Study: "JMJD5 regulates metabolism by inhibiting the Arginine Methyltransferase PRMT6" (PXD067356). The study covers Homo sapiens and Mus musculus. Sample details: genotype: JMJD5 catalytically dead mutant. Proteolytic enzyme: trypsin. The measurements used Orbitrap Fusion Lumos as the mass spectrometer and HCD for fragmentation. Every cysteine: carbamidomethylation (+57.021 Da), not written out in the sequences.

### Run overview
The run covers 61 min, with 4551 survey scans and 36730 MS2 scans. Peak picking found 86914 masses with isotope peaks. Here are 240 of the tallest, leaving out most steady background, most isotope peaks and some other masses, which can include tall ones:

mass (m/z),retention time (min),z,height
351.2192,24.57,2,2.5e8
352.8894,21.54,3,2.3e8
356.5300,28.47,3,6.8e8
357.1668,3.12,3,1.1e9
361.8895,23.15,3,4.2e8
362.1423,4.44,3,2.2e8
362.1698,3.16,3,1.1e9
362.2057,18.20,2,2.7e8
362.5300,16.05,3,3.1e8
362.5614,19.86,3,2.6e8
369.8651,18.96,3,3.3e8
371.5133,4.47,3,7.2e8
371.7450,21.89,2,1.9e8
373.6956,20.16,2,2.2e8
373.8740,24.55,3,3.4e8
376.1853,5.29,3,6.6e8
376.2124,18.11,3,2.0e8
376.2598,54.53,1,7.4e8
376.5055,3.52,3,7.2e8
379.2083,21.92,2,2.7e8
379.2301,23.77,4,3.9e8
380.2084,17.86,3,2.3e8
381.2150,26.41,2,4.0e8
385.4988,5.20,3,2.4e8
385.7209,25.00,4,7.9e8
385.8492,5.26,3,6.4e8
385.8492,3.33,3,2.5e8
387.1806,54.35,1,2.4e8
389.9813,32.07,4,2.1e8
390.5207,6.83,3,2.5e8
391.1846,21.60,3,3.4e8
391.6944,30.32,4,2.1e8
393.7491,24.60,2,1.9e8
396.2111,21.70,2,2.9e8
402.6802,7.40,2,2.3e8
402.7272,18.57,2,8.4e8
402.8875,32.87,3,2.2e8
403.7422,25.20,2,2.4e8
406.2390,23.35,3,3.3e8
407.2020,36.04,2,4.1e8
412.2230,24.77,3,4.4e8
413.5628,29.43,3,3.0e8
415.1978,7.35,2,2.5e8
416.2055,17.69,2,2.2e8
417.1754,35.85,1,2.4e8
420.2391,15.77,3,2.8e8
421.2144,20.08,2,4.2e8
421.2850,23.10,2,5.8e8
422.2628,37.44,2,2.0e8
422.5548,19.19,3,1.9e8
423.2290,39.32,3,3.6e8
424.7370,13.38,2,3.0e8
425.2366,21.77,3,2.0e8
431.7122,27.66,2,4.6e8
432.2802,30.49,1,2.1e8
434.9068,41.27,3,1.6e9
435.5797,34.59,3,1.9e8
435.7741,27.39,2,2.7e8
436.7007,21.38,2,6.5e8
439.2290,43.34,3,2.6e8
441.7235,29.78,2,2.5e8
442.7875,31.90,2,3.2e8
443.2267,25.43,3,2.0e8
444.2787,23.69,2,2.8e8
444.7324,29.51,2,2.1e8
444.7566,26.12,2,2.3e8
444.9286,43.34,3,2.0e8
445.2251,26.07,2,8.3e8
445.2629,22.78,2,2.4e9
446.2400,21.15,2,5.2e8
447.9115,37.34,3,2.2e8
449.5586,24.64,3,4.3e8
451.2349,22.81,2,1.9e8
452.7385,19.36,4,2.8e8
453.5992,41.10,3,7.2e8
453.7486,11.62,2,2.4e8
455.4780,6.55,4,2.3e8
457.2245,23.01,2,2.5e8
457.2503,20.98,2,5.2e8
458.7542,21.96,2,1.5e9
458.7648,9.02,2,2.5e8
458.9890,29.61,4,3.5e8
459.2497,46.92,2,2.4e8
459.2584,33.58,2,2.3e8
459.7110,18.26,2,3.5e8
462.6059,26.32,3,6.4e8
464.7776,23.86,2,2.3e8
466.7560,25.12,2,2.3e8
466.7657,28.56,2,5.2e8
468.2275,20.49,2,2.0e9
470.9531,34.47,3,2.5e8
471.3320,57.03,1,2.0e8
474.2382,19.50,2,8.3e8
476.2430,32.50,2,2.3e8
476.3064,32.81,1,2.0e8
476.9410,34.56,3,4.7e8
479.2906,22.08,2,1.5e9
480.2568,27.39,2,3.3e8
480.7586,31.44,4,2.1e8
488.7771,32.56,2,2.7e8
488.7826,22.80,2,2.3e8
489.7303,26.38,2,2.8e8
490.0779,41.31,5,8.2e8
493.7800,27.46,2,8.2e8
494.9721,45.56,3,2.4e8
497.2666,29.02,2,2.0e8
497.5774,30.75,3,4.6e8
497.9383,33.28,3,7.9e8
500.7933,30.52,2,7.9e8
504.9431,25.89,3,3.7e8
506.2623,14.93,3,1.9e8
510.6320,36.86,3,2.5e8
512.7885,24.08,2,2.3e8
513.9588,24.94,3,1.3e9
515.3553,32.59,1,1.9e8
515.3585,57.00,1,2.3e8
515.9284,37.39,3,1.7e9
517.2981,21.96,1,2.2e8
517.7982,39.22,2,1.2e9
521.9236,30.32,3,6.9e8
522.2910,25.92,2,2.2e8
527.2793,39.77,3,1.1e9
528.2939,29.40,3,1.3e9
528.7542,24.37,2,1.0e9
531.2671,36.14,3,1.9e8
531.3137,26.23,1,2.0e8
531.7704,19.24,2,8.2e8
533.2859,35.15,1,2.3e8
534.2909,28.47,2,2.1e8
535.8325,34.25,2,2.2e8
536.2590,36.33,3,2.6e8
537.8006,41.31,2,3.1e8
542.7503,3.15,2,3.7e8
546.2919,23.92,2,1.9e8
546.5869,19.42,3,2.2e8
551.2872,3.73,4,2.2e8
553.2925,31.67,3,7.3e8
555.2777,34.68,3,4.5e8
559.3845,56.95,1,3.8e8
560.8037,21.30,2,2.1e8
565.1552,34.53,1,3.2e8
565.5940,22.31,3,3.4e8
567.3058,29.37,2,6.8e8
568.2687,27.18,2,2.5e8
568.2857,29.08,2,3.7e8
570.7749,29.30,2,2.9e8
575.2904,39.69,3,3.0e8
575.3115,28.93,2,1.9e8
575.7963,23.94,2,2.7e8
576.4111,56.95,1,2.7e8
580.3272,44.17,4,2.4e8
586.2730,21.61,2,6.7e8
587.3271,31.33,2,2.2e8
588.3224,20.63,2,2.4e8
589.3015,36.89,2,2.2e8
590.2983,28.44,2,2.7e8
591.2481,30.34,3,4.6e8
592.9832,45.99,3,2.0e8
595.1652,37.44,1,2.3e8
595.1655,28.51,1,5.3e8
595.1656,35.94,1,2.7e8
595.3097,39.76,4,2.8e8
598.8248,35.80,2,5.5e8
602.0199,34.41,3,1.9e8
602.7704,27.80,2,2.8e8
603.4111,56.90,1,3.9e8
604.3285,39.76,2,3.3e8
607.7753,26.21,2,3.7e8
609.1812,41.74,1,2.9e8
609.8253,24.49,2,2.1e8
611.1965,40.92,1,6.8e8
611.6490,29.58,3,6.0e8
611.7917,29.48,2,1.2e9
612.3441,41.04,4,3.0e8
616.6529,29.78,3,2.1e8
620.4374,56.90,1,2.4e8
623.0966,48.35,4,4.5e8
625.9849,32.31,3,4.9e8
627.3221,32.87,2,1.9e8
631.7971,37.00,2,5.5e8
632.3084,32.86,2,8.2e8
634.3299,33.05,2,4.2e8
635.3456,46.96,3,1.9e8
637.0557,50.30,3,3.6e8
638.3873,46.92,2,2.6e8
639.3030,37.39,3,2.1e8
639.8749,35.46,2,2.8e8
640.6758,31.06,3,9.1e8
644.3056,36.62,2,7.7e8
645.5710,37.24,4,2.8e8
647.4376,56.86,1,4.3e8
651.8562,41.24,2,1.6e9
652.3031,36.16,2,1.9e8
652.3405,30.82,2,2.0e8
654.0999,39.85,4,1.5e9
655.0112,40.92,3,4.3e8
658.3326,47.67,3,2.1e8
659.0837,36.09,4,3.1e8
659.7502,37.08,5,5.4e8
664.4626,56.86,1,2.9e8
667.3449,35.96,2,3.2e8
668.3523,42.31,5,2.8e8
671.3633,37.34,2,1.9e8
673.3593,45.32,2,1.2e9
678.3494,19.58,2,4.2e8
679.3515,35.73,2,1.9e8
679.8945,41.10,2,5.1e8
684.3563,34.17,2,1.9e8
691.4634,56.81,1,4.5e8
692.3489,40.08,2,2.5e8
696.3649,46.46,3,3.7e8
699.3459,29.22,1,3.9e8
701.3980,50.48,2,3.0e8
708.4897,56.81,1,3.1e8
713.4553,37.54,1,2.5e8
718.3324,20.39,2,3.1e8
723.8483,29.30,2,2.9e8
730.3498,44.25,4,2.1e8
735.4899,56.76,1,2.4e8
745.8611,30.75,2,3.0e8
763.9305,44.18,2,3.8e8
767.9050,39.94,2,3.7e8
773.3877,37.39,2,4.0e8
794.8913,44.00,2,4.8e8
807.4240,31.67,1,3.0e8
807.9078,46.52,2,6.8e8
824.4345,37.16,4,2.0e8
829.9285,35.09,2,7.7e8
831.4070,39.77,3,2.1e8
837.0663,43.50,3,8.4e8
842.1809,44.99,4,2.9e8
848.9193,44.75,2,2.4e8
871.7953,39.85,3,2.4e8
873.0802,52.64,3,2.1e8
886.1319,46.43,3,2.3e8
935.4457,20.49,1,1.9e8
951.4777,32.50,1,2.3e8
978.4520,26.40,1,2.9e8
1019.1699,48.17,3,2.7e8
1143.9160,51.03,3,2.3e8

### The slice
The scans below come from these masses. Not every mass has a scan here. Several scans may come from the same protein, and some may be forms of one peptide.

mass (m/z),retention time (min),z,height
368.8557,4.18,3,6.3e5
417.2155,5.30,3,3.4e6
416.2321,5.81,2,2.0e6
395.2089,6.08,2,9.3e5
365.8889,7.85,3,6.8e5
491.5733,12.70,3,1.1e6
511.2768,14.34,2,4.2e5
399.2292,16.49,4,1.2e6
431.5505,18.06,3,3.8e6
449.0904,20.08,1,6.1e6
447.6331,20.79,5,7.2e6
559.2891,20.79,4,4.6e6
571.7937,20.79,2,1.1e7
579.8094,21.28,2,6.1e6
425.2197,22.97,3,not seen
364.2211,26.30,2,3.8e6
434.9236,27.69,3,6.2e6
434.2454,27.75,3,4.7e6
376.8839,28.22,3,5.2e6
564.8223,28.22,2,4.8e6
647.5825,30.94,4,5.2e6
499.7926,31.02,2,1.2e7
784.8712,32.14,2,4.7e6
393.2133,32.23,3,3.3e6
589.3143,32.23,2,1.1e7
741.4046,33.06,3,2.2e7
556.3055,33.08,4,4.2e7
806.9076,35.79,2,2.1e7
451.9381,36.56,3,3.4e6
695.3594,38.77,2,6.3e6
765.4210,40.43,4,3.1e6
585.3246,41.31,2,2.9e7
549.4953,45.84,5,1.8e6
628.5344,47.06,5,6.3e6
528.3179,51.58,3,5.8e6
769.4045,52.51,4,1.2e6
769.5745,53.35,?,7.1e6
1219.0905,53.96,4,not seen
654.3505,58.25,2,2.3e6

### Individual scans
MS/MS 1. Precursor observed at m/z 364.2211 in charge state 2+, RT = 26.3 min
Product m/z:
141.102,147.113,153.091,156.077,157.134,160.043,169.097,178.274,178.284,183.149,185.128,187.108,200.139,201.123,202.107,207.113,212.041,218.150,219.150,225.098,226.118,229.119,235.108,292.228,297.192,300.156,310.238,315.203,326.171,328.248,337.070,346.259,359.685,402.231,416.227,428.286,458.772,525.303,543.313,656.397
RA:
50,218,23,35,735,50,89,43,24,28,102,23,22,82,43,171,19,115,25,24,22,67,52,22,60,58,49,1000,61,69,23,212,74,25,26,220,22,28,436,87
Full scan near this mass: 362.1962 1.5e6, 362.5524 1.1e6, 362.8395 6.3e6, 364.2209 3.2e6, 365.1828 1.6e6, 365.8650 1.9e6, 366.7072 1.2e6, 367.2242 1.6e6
Peptide candidates:
* ALDLPAK: very high
Source protein: Synaptotagmin-10 (SYT10, Q6XYQ8) (or a close relative)
What each peak is: y3 at 315.203; a2 at 157.134; y5 at 543.313; y4 at 428.286; y1 at 147.113; y2 at 218.150; b2 at 185.128; internal PA at 169.097; y6 at 656.397; y2-17 at 201.123; internal LD at 229.119; internal DLP at 326.171; y3-18 at 297.192; b3 at 300.156; internal PA-28 at 141.102; y5-18 at 525.303; y2-18 at 200.139

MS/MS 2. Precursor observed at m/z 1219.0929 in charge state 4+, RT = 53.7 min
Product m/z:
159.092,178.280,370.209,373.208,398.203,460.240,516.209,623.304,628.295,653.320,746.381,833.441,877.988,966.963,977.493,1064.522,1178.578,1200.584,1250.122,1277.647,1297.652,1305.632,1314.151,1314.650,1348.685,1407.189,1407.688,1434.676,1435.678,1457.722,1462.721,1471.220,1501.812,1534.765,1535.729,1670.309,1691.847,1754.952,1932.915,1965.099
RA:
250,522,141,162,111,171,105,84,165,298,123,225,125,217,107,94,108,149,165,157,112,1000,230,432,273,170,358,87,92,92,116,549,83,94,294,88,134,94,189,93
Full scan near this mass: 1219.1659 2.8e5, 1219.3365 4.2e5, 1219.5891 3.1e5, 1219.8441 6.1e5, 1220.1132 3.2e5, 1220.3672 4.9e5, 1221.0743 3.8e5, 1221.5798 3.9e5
Peptide candidates: no confident match

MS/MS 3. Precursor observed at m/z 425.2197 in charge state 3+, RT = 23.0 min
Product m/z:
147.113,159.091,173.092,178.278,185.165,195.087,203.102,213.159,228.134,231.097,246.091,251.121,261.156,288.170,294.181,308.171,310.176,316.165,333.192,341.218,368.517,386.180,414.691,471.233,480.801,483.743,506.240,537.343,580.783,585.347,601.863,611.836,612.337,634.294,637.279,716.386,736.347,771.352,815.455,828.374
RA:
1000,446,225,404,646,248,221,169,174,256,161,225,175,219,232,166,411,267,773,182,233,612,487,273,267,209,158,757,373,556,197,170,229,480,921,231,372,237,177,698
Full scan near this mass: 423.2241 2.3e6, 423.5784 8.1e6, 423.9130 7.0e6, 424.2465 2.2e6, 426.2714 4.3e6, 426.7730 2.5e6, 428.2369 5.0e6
Peptide candidates:
* LGHFRSQDWK: high
Source protein: SURP and G-patch domain-containing protein 2 (SUGP2, Q8IX01)
What each peak is: y1 at 147.113; y2 at 333.192; immonium W at 159.091; y9^2 at 580.783; b8^2 at 471.233; y2-17 at 316.165; y8^3 at 368.517; y7^2 at 483.743; b3 at 308.171

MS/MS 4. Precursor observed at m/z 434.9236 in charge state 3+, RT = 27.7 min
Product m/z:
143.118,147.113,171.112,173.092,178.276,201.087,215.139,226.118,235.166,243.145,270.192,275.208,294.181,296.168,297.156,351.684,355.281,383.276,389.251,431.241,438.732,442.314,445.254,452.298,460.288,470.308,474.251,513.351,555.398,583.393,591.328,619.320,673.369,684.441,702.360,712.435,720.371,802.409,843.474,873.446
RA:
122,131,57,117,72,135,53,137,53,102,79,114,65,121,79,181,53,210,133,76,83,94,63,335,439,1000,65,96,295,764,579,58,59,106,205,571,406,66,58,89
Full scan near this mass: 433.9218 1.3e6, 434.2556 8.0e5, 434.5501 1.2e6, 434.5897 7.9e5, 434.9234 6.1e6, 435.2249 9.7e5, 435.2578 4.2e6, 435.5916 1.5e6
Peptide candidates:
* RLLSLEMANKK: very high
Source protein: Small ribosomal subunit protein uS15m (MRPS15, P82914)
What each peak is: b4 at 470.308; b5 at 583.393; y5 at 591.328; b6 at 712.435; y4 at 460.288; y6 at 720.371; b4-18 at 452.298; a5 at 555.398; b3 at 383.276; y6-18 at 702.360; y6-18^2 at 351.684; y3 at 389.251; y1 at 147.113; y5^2 at 296.168; y2 at 275.208; a6 at 684.441; internal NK at 243.145; a4 at 442.314; b2 at 270.192; b7 at 843.474; a3 at 355.281

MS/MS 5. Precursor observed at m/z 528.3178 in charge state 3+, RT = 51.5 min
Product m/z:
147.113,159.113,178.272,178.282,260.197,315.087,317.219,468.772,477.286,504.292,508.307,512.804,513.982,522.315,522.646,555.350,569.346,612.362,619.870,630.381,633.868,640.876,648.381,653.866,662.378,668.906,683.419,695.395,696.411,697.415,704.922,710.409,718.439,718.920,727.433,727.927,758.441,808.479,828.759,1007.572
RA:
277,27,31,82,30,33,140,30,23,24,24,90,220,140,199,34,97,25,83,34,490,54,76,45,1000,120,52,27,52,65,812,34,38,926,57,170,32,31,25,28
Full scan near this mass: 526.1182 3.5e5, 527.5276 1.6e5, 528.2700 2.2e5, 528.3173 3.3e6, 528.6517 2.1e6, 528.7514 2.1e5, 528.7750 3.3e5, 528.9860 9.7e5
Peptide candidates:
* (+43.01)-SVARRVLQALEGLK: moderate
Source protein: Small ribosomal subunit protein eS19 (RPS19, P39019), if the peptide is right
What each peak is: b12^2 at 662.378; b13^2 at 718.920; b11^2 at 633.868; y1 at 147.113; parent-17^3 at 522.646; parent-18^3 at 522.315; y3 at 317.219; y12-17^2 at 668.906; b10^2 at 569.346; b9^2 at 512.804; b12-17^2 at 653.866; y13-17^2 at 718.439; b13-17^2 at 710.409; y6 at 630.381; y7 at 758.441; b7-17 at 808.479; y2 at 260.197; b8-17^2 at 468.772; b9-17 at 1007.572; b6-17 at 695.395; y3^2 at 159.113; b9-17^2 at 504.292; b8^2 at 477.286

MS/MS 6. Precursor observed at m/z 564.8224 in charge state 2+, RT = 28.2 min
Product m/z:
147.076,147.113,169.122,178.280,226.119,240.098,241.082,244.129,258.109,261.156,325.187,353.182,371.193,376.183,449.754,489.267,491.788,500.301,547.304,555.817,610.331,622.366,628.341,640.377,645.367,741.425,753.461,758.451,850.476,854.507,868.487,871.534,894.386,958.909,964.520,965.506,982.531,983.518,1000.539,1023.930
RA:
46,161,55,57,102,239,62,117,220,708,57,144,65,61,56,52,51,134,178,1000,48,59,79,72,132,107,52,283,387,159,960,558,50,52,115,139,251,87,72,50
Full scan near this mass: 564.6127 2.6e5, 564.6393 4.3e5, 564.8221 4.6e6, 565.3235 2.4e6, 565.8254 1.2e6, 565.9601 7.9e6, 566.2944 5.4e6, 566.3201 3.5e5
Peptide candidates:
* EQLLRLDNK: very high
Source protein: Isoform B of DnaJ homolog subfamily B member 6 (DNAJB6, O75190-2)
What each peak is: parent-18^2 at 555.817; b7 at 868.487; y2 at 261.156; y7 at 871.534; b7-18 at 850.476; y6 at 758.451; b8 at 982.531; b2-18 at 240.098; b2 at 258.109; y1 at 147.113; y7-17 at 854.507; b3-18 at 353.182; b8-17 at 965.506; y8^2 at 500.301; y5 at 645.367; y2-17 at 244.129; b8-18 at 964.520; y6-17 at 741.425; y5-17 at 628.341; b5 at 640.377; b3 at 371.193; b2-17 at 241.082; y3 at 376.183; b5-18 at 622.366; b6 at 753.461; y4 at 489.267; y8-17^2 at 491.788

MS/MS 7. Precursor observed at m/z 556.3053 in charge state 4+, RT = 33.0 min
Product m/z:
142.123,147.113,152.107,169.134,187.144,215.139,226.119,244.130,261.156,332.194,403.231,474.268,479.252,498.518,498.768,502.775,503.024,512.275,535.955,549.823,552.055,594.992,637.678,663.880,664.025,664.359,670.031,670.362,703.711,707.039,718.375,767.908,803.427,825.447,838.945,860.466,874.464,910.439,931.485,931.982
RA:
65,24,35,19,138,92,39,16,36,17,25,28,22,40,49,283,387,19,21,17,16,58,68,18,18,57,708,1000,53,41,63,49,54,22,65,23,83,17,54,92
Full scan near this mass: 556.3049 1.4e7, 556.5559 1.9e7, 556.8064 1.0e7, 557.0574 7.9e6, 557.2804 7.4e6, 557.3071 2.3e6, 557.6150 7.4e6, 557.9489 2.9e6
Peptide candidates:
* LTPQGQRDLDRIAGQVAAANK: very high
Source protein: Small ribosomal subunit protein eS19 (RPS19, P39019)
What each peak is: y19^3 13C at 670.362; y19^3 at 670.031; y19^4 13C at 503.024; y19^4 at 502.775; a2 at 187.144; b2 at 215.139; y18^3 at 637.678; y17^3 at 594.992; y20^3 at 703.711; y2 at 261.156; y5 at 474.268; y4 at 403.231; y1 at 147.113; b15^2 at 825.447; y13^2 at 663.880; y3 at 332.194; y11^2 at 549.823; y2-17 at 244.130; parent-17^4 at 552.055

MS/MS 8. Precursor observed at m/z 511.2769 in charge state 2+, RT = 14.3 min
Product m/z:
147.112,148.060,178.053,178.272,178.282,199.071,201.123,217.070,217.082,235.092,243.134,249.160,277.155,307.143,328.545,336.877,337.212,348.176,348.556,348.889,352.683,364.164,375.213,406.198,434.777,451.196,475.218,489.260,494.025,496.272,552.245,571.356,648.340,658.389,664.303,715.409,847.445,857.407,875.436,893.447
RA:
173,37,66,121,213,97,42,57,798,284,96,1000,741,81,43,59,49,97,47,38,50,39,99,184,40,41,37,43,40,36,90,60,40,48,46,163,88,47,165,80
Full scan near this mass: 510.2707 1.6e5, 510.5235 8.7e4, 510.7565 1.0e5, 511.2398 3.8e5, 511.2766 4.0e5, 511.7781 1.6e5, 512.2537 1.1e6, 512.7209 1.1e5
Peptide candidates:
* SRLITSGCK: very high
Source protein: Transforming acidic coiled-coil-containing protein 1 (TACC1, O75410)
What each peak is: y1 at 147.112; b8 at 875.436; b7 at 715.409; y5 at 552.245; a8 at 847.445; y2 at 307.143; b5 at 571.356; b6 at 658.389; y4 at 451.196; y3 at 364.164

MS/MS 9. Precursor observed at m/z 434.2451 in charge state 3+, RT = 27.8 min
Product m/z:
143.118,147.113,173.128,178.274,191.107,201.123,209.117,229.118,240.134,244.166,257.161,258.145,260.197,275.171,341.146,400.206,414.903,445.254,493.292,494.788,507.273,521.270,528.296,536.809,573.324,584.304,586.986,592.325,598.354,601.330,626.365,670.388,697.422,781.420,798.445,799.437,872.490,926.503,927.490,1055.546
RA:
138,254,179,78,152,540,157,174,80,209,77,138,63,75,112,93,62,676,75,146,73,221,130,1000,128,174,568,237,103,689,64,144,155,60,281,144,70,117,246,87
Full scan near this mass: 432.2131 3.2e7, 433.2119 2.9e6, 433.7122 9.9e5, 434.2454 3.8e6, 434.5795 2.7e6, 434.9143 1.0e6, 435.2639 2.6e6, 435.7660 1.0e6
Peptide candidates:
* VESLERALQQK: very high
Source protein: Transforming acidic coiled-coil-containing protein 1 (TACC1, O75410)
What each peak is: y9^2 at 536.809; y10^2 at 601.330; a2 at 201.123; y1 at 147.113; y10-18^2 at 592.325; b2 at 229.118; y2-17 at 258.145; y9-17^2 at 528.296; y2-18 at 257.161; y8^2 at 493.292; y2 at 275.171; y7 at 872.490

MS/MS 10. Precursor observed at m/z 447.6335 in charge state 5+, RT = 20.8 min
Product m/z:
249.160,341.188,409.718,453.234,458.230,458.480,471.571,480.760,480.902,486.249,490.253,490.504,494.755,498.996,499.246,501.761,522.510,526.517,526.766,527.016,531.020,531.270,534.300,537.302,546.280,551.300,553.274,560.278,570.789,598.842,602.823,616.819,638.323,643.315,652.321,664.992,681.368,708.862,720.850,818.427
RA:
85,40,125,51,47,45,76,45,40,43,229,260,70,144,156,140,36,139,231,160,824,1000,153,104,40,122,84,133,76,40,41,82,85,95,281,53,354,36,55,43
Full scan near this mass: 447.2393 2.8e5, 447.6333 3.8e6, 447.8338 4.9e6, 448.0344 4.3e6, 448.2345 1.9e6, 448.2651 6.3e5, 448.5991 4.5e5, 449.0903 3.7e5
Peptide candidates:
* IYGGRQRNGVMPSHFSRGSK: high
Source protein: Small ribosomal subunit protein eS19 (RPS19, P39019)
What each peak is: y6 at 681.368; y5 at 534.300; b9^2 at 501.761; y7^2 at 409.718; b10^2 at 551.300; a2 at 249.160; b11^2 at 616.819; y8^2 at 453.234; y7 at 818.427; y6^2 at 341.188; b13^2 at 708.862

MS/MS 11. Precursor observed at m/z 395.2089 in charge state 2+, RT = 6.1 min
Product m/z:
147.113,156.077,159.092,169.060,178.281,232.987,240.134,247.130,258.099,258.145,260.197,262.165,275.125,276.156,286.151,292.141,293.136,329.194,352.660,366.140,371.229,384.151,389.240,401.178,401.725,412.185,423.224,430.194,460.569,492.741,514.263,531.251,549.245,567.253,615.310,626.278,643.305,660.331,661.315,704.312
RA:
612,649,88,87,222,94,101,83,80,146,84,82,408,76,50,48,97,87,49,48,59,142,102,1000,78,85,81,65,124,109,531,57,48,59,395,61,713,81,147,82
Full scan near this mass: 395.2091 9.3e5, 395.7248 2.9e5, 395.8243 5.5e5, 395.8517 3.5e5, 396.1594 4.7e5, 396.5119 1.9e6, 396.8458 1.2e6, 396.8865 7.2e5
Peptide candidates: no reliable match

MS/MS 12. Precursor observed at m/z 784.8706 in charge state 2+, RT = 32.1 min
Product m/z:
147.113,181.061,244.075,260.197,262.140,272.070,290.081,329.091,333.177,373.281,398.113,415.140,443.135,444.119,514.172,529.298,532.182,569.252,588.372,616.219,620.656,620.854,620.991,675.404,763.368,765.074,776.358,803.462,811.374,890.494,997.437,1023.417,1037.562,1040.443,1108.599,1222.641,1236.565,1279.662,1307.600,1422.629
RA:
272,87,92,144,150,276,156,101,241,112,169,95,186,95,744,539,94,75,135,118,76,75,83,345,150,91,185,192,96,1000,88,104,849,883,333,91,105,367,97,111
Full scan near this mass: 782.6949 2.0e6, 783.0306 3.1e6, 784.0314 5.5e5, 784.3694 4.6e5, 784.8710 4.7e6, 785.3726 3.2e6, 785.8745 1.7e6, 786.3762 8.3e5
Peptide candidates:
* ECGNAFSQSSQLIK: very high
Source protein: Zinc finger protein 566 (ZNF566, Q969W8)
What each peak is: y8 at 890.494; y9 at 1037.562; b5-18 at 514.172; y12 at 1279.662; y6 at 675.404; y10 at 1108.599; b2-18 at 272.070; y1 at 147.113; y7 at 803.462; b4-18 at 443.135; parent-17^2 at 776.358; b2 at 290.081; y2 at 260.197; y5 at 588.372; y3 at 373.281; b13 at 1422.629; b3-18 at 329.091; b4-17 at 444.119; b5 at 532.182; y11 at 1222.641

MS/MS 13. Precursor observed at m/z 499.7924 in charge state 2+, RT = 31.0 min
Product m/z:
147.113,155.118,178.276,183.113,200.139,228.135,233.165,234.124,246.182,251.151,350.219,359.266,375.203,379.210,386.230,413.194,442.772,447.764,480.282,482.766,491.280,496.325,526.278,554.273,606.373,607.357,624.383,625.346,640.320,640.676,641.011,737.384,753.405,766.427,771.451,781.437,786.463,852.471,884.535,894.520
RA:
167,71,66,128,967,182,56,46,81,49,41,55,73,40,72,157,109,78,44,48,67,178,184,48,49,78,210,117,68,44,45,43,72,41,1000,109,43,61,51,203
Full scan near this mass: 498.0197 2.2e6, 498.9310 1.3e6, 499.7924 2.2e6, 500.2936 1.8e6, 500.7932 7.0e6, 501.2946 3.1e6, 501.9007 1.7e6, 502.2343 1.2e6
Peptide candidates:
* NLFQHIVK: very high
Source protein: Heat shock factor protein 2 (HSF2, Q03933)
What each peak is: y6 at 771.451; a2 at 200.139; y5 at 624.383; internal LFQH at 526.278; b2 at 228.135; y4 at 496.325; y1 at 147.113; internal FQH at 413.194; y7^2 at 442.772; y2 at 246.182; y5-17 at 607.357; b3 at 375.203; y6^2 at 386.230; b6 at 753.405; b5 at 640.320; parent-17^2 at 491.280; b7 at 852.471; y3 at 359.266; y7 at 884.535; internal HI at 251.151; internal HIV at 350.219; internal QHI at 379.210

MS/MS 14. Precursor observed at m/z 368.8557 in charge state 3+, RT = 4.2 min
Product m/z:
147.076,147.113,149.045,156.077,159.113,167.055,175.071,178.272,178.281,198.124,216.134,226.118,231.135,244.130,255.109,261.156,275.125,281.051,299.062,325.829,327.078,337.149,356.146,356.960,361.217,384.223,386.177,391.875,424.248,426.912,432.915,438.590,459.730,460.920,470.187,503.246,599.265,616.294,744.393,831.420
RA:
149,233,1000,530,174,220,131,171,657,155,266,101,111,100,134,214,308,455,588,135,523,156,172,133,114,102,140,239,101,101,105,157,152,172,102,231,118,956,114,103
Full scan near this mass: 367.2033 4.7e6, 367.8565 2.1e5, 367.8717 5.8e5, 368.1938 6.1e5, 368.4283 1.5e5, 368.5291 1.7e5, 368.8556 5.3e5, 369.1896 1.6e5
Peptide candidates:
* VSSSKPEENK: very high
Source protein: Heat shock factor protein 2 (HSF2, Q03933)
What each peak is: y5 at 616.294; y1 at 147.113; y9^2 at 503.246; y2 at 261.156; a2 at 159.113; internal PEE at 356.146; y8^2 at 459.730; y5-17 at 599.265; y6 at 744.393; y7 at 831.420; internal PEEN at 470.187; y2-17 at 244.130

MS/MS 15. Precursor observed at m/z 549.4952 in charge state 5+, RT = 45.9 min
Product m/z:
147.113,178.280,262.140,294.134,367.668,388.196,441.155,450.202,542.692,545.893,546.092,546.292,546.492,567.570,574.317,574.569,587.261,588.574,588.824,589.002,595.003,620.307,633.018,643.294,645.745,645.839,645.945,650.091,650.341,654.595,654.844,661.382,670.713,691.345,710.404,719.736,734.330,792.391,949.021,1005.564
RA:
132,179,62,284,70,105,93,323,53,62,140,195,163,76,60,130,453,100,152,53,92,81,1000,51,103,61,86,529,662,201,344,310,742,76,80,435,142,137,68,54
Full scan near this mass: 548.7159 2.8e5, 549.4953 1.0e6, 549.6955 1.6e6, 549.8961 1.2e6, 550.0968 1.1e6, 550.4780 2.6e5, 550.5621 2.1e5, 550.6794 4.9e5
Peptide candidates:
* FREGERPSLRLQLLSNLFHGMDK: high
Source protein: Eukaryotic translation initiation factor 3 subunit M (EIF3M, Q7L2H7)
What each peak is: b16^3 at 633.018; b17^3 at 670.713; y5 at 587.261; b18^3 at 719.736; y4 at 450.202; y5^2 at 294.134; parent-17^5 13C at 546.292; parent-17^5 13C2 at 546.492; y6 at 734.330; parent-17^5 at 546.092; y1 at 147.113; b6^2 at 388.196; internal HGMD at 441.155; b15^3 at 595.003; y6^2 at 367.668; b16^2 at 949.021; parent-18^5 at 545.893; y2 at 262.140; b17^2 at 1005.564

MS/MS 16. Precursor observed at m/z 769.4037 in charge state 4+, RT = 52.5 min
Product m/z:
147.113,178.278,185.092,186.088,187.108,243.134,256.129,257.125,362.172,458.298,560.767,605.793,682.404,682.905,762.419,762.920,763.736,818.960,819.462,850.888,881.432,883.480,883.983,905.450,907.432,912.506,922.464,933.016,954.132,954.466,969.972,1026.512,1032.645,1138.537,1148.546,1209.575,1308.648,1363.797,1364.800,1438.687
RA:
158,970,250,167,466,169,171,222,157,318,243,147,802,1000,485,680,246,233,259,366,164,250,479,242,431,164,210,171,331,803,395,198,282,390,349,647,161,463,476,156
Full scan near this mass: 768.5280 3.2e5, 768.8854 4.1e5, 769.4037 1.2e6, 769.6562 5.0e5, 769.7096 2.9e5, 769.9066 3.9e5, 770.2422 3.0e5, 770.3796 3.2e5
Peptide candidates: no peptide assigned

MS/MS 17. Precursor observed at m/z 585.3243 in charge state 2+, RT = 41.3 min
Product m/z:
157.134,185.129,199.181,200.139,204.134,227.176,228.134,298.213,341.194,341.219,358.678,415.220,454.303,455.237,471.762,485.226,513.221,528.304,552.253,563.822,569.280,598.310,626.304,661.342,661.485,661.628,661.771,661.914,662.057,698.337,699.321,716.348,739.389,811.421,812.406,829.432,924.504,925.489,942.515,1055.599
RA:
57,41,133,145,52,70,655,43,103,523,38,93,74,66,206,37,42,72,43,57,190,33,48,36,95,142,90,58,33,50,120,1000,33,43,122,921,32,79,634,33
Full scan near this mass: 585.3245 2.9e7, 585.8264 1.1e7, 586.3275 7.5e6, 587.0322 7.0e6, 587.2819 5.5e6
Peptide candidates:
* GVALIFNHER(+14.02): moderate
* GVALIFNHE(+14.02)R: very low
The site of the modification is ambiguous.
Source protein: Caspase-6 (Casp6, O08738, Mus musculus)
What each peak is (best match): y5 at 716.348; y6 at 829.432; b3 at 228.134; y7 at 942.515; b4 at 341.219; y7^2 at 471.762; y4 at 569.280; a3 at 200.139; internal LI-28 at 199.181; y6-17 at 812.406; y5-17 at 699.321; y6^2 at 415.220; y7-17 at 925.489; b5 at 454.303; internal LI at 227.176; y3 at 455.237; internal AL-28 at 157.134; y5-18 at 698.337; internal ALI at 298.213; y4-17 at 552.253; y6-18 at 811.421; internal AL at 185.129; y5^2 at 358.678; y7-18 at 924.504

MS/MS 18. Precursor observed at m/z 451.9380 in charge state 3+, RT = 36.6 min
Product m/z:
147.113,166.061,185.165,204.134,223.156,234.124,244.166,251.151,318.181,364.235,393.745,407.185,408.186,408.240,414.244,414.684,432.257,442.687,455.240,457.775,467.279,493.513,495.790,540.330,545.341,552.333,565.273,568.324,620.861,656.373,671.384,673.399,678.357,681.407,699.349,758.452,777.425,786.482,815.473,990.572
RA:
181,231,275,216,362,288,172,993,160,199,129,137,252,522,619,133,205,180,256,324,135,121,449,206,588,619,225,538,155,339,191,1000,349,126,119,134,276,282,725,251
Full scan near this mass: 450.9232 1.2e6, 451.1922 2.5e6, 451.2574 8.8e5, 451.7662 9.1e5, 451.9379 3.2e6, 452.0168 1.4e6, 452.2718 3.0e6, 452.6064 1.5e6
Peptide candidates:
* LHLGFIQIREK: very high
Source protein: Putative RNA-binding protein Luc7-like 1 (LUC7L, Q9NQ29)
What each peak is: y5 at 673.399; b2 at 251.151; y3-18 at 414.244; y9^2 at 552.333; y4 at 545.341; b5 at 568.324; y8^2 at 495.790; a2 at 223.156; y5-17 at 656.373; y6 at 786.482; internal HLGF at 455.240; y8 at 990.572; a5 at 540.330; y3 at 432.257; b3 at 364.235; y1 at 147.113; internal LGF at 318.181; y10^2 at 620.861; y7^2 at 467.279; y6^2 at 393.745; b6 at 681.407

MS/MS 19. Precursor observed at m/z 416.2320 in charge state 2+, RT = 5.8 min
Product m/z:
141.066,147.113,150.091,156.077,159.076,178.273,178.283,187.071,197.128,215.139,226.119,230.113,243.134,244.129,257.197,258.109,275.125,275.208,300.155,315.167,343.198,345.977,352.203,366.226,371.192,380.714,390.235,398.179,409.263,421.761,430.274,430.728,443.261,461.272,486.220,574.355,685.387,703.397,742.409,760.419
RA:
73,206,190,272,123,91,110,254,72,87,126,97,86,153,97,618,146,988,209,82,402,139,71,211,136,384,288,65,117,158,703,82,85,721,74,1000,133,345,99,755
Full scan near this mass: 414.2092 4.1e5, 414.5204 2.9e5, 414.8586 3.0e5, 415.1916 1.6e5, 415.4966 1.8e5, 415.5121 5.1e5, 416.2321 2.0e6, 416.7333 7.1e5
Peptide candidates:
* AGELADKK: very high
Source protein: Probable ATP-dependent RNA helicase DDX23 (DDX23, Q9BUQ8)
What each peak is: y5 at 574.355; y2 at 275.208; y7 at 760.419; y4 at 461.272; b3 at 258.109; y6-18^2 at 343.198; y7^2 at 380.714; y6 at 703.397; y3 at 390.235; internal GE at 187.071; internal GEL at 300.155; y1 at 147.113; internal DK at 244.129; b4 at 371.192; y6-18 at 685.387; internal GE-28 at 159.076; y7-18 at 742.409; y2-18 at 257.197; a3 at 230.113; internal EL-28 at 215.139; internal EL at 243.134; y4-18 at 443.261; internal ADK at 315.167; y6^2 at 352.203

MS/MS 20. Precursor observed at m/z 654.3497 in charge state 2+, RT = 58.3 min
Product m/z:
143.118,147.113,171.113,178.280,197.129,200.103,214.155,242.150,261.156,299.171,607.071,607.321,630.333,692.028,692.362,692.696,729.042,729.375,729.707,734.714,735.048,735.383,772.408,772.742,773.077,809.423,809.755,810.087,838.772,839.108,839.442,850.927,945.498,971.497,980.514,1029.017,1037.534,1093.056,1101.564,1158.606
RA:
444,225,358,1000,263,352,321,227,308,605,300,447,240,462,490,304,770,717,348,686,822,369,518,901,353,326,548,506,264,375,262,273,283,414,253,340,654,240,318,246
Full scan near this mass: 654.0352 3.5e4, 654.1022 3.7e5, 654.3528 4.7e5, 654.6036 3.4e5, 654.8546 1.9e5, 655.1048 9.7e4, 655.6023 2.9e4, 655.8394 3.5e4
Peptide candidates: no confident match

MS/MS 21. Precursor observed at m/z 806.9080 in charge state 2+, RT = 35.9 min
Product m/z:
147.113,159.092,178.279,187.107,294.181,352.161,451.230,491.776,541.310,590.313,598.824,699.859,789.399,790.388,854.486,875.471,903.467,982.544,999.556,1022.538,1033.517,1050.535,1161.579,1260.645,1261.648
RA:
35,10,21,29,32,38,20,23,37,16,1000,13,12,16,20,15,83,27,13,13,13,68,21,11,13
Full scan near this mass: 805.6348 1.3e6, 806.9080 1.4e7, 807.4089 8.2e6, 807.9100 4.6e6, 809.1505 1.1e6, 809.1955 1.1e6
Peptide candidates: unassigned

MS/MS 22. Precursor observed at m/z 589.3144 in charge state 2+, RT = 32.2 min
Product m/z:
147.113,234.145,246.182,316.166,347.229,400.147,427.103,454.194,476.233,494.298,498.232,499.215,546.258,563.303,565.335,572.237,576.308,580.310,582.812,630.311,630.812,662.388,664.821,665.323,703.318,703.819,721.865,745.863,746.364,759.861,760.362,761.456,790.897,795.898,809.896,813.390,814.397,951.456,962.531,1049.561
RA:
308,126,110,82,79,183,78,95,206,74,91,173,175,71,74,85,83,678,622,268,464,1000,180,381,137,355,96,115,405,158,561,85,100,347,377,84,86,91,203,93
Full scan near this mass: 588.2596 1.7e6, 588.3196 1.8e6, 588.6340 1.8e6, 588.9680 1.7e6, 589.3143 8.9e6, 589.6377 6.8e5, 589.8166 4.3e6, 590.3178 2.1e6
Peptide candidates:
* QSSNVPAFLSK: very high
Source protein: Heat shock factor protein 2 (HSF2, Q03933)
What each peak is: y6 at 662.388; parent-18^2 at 580.310; y1 at 147.113; y9 at 962.531; b4-17 at 400.147; b5-17 at 499.215; y2 at 234.145; y10 at 1049.561; b5-18 at 498.232; b8-18 13C at 814.397; y7 at 761.456; b8-18 at 813.390; internal PAF at 316.166; y3 at 347.229; y5 at 565.335; y4 at 494.298

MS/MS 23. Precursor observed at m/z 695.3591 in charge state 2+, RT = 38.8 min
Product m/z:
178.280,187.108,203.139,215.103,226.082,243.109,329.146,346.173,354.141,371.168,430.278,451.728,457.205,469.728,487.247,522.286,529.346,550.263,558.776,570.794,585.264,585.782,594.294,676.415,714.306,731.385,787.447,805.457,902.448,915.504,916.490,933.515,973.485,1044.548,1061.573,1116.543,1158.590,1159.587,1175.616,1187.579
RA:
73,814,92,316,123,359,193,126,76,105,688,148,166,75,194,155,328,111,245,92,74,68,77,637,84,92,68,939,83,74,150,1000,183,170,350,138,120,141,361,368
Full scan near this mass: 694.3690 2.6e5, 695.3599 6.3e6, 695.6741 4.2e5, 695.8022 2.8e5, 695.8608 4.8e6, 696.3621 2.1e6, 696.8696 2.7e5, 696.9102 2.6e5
Peptide candidates:
* DVNQQEFVRALA: very high
Source protein: Small ribosomal subunit protein eS19 (RPS19, P39019)
What each peak is: y8 at 933.515; y7 at 805.457; a2 at 187.108; y4 at 430.278; y6 at 676.415; b10 at 1187.579; y10 at 1175.616; internal NQ at 243.109; y9 at 1061.573; y5 at 529.346; b2 at 215.103; b9^2 at 558.776; b3 at 329.146; y9-17 at 1044.548; b4 at 457.205; y9-18^2 at 522.286; y8-17 at 916.490; a10 at 1159.587; b9 at 1116.543; y10-17 at 1158.590; b9-17^2 at 550.263; internal NQQ at 371.168; y2 at 203.139; b6 at 714.306; b10^2 at 594.294; y8-18 at 915.504; b5 at 585.264; b10-17^2 at 585.782; y7-18 at 787.447

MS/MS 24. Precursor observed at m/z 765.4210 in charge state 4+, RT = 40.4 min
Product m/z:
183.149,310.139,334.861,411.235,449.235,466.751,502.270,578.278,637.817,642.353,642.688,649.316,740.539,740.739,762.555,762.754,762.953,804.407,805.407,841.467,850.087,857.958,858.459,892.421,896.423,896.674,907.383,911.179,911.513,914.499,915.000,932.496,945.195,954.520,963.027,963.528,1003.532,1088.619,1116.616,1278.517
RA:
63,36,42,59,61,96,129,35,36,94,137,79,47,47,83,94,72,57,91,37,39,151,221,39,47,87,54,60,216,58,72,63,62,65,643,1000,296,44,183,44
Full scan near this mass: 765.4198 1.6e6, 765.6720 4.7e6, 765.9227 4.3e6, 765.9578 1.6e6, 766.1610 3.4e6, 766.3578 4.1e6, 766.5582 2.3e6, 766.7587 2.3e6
Peptide candidates:
* EPTPIQRQAIPIGLQNRDIIGVAETGSGK: high
Source protein: Probable ATP-dependent RNA helicase DDX23 (DDX23, Q9BUQ8)
What each peak is: y19^2 13C at 963.528; y19^2 at 963.027; b9-18 at 1003.532; y17^2 13C at 858.459; b10-18 at 1116.616; y17^2 at 857.958; y19^3 13C at 642.688; b9-18^2 at 502.270; b8-18^2 at 466.751; y19^3 at 642.353; y9 at 805.407; y7 at 649.316; y18^2 13C at 915.000; y19-17^2 at 954.520; b8-18 at 932.496; y5 at 449.235; y26^3 at 911.179; y18^2 at 914.499; b3-18 at 310.139; y6 at 578.278

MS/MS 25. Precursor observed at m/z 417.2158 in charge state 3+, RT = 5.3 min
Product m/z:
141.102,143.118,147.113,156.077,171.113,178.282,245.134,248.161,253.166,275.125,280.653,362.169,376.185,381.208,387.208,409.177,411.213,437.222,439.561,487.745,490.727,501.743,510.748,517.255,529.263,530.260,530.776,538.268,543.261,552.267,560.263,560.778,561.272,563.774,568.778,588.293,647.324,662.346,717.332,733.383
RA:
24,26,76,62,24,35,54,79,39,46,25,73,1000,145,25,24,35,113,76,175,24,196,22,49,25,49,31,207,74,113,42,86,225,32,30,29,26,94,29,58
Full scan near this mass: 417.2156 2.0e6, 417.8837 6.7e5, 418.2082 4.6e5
Peptide candidates:
* IRSCAERETK: very high
Source protein: Protein FRG1 (FRG1, Q14331)
What each peak is: b8^2 at 501.743; b7^2 at 437.222; b9^2 at 552.267; y5 at 662.346; y2 at 248.161; y1 at 147.113; b9-18^2 at 543.261; y6 at 733.383; b4 at 517.255; y9-17^2 at 560.263; b2-17 at 253.166; parent-18^3 at 411.213; y9^2 at 568.778; b5 at 588.293; b6 at 717.332; y8^2 at 490.727

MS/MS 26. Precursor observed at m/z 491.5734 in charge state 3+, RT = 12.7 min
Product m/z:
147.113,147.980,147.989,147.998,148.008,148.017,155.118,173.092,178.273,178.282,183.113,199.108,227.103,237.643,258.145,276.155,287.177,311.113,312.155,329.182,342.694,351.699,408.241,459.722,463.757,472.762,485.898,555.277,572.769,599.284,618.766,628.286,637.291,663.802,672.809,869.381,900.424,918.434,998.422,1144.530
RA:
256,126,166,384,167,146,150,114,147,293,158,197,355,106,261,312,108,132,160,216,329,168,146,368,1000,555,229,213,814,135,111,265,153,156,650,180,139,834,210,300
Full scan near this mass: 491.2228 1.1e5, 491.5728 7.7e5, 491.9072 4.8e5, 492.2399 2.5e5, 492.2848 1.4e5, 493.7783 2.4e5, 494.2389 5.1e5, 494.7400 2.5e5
Peptide candidates:
* KAEPEPMREEEK: very high
Source protein: SURP and G-patch domain-containing protein 2 (SUGP2, Q8IX01)
What each peak is: y7 at 918.434; y9^2 at 572.769; y11^2 at 672.809; y7^2 at 459.722; internal EP at 227.103; y2 at 276.155; y9 at 1144.530; y10-18^2 at 628.286; y2-18 at 258.145; y1 at 147.113; parent-17^3 at 485.898; b3 at 329.182; b5 at 555.277; internal EP-28 at 199.108; b3-17 at 312.155; b2-17 at 183.113; b11^2 at 663.802; y10^2 at 637.291; y7-18 at 900.424; b10^2 at 599.284

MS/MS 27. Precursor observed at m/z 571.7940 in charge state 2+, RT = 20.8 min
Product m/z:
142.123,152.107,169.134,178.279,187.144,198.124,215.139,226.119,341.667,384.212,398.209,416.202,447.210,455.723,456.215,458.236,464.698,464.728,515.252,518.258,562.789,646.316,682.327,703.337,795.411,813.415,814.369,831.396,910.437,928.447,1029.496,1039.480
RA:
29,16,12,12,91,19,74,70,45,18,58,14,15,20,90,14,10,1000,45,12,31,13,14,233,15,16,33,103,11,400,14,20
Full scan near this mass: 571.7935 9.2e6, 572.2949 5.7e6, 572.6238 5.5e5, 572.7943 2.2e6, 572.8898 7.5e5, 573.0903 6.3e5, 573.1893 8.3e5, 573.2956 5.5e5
Peptide candidates:
* LTPQGQRDLD: very high
Source protein: Small ribosomal subunit protein eS19 (RPS19, P39019)
What each peak is: y8^2 at 464.728; y8 at 928.447; y6 at 703.337; y7 at 831.396; a2 at 187.144; y8-17^2 at 456.215; b2 at 215.139; internal PQ at 226.119; y9^2 at 515.252; y7-17 at 814.369; parent-18^2 at 562.789; y8-18^2 at 455.723; internal PQ-28 at 198.124; internal PQGQRD at 682.327; y7^2 at 416.202; y9 at 1029.496; y5 at 646.316; y4 at 518.258; y8-18 at 910.437

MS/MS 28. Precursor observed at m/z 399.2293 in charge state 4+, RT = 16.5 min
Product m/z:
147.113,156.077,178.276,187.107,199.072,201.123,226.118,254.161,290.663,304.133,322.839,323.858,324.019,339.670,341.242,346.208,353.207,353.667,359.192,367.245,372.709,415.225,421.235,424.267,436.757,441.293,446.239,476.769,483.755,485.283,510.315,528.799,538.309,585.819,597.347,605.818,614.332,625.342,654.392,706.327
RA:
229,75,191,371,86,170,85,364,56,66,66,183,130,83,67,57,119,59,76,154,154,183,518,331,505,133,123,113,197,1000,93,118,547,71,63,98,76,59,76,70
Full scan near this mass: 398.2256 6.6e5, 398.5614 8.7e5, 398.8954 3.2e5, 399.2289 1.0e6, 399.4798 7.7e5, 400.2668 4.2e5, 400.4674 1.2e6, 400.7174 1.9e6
Peptide candidates:
* RPLGNSPGERLNRK: very high
Source protein: Zinc finger protein 3 (ZNF3, P17036)
What each peak is: y8^2 at 485.283; b5 at 538.309; y7^2 at 436.757; b2 at 254.161; b4 at 424.267; y1 at 147.113; y8^3 at 323.858; b3 at 367.245; y9^2 at 528.799; y8-17^2 at 476.769; y11-17^2 at 605.818; a5 at 510.315; y11^2 at 614.332; y10^2 at 585.819; a6 at 597.347; b6 at 625.342

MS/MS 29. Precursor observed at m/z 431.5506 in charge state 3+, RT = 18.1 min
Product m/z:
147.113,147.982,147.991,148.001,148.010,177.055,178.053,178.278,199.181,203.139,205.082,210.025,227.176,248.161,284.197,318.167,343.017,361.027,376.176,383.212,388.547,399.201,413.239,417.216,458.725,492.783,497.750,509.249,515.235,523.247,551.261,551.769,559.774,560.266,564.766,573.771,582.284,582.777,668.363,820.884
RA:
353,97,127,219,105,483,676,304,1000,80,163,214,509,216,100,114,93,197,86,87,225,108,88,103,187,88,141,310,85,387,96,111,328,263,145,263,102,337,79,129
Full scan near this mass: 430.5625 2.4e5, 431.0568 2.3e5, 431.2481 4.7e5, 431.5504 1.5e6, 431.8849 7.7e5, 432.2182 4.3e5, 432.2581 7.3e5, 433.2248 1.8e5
Peptide candidates:
* (+43.01)-IRSCAERETK: very low
Source protein: Protein FRG1 (FRG1, Q14331), if the peptide is right
What each peak is: b8^2 at 523.247; y1 at 147.113; y9-18^2 at 559.774; b9^2 at 573.771; b4 at 560.266; y2 at 248.161; b7^2 at 458.725; b9-18^2 at 564.766

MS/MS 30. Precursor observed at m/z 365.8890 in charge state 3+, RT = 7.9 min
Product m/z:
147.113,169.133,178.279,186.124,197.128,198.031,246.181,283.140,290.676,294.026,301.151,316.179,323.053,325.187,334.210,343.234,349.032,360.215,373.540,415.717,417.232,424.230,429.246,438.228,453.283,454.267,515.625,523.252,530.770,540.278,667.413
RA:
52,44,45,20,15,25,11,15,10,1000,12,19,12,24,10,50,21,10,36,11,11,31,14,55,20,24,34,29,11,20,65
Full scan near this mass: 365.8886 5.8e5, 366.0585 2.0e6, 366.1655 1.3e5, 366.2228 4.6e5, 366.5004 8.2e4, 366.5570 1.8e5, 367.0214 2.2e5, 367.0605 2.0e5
Peptide candidates:
* KDGKPVQPVK: very high
Source protein: Zinc finger matrin-type protein 2 (ZMAT2, Q96NC0)
What each peak is: y6 at 667.413; y1 at 147.113; y3 at 343.234; y4-17 at 454.267; y4-18 at 453.283; b3-18 at 283.140; b4 at 429.246; b3 at 301.151; b8-17^2 at 417.232; y2 at 246.181; parent-17^3 at 360.215; y6^2 at 334.210

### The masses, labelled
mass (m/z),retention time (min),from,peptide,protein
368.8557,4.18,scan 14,VSSSKPEENK,HSF2
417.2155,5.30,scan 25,IRSCAERETK,FRG1
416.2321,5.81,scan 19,AGELADKK,DDX23
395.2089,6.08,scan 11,unassigned,-
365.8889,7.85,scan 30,KDGKPVQPVK,ZMAT2
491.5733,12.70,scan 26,KAEPEPMREEEK,SUGP2
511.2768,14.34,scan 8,SRLITSGCK,TACC1
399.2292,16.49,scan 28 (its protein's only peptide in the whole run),RPLGNSPGERLNRK,ZNF3 (rests on one peptide)
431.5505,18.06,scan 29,(+43.01)-IRSCAERETK (only a guess),"FRG1, if the peptide is right"
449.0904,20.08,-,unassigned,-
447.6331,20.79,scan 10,IYGGRQRNGVMPSHFSRGSK,RPS19
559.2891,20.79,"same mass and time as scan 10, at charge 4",IYGGRQRNGVMPSHFSRGSK,RPS19
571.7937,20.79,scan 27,LTPQGQRDLD,RPS19
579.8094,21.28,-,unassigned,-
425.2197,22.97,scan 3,LGHFRSQDWK,SUGP2
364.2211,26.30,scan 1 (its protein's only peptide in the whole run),ALDLPAK,SYT10 (or a close relative) (rests on one peptide)
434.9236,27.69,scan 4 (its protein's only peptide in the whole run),RLLSLEMANKK,MRPS15 (rests on one peptide)
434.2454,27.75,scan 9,VESLERALQQK,TACC1
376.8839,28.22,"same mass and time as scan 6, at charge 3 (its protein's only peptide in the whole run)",EQLLRLDNK,DNAJB6 (rests on one peptide)
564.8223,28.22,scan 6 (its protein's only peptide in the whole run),EQLLRLDNK,DNAJB6 (rests on one peptide)
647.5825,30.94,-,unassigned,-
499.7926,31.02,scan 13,NLFQHIVK,HSF2
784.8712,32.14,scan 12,ECGNAFSQSSQLIK,ZNF566
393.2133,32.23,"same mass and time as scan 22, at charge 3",QSSNVPAFLSK,HSF2
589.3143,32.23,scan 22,QSSNVPAFLSK,HSF2
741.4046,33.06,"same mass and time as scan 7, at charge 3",LTPQGQRDLDRIAGQVAAANK,RPS19
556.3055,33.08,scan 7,LTPQGQRDLDRIAGQVAAANK,RPS19
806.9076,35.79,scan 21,unassigned,-
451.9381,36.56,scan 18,LHLGFIQIREK,LUC7L
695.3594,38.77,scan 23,DVNQQEFVRALA,RPS19
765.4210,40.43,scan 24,EPTPIQRQAIPIGLQNRDIIGVAETGSGK,DDX23
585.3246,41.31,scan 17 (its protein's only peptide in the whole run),GVALIFNHER(+14.02) (site uncertain),Casp6 (rests on one peptide)
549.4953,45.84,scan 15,FREGERPSLRLQLLSNLFHGMDK,EIF3M
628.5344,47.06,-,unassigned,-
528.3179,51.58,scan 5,(+43.01)-SVARRVLQALEGLK (uncertain),"RPS19, if the peptide is right"
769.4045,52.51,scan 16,unassigned,-
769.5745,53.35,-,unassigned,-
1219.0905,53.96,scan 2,unassigned,-
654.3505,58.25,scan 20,unassigned,-

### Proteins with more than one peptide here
- Scans 3 and 26: 2 peptides of SURP and G-patch domain-containing protein 2 (SUGP2, Q8IX01). These scans cover residues 128-137 and 546-557 of its 1082 residues.
- Scans 7, 10, 23 and 27: 4 peptides of Small ribosomal subunit protein eS19 (RPS19, P39019). These scans cover residues 8-19, 78-97 and 123-143 of its 145 residues. Scan 5 may belong here too.
- Scans 8 and 9: 2 peptides of Transforming acidic coiled-coil-containing protein 1 (TACC1, O75410). These scans cover residues 460-468 and 773-783 of its 805 residues.
- Scans 13, 14 and 22: 3 peptides of Heat shock factor protein 2 (HSF2, Q03933). These scans cover residues 3-13, 111-120 and 211-218 of its 536 residues.
- Scans 19 and 24: 2 peptides of Probable ATP-dependent RNA helicase DDX23 (DDX23, Q9BUQ8). These scans cover residues 2-9 and 413-441 of its 820 residues.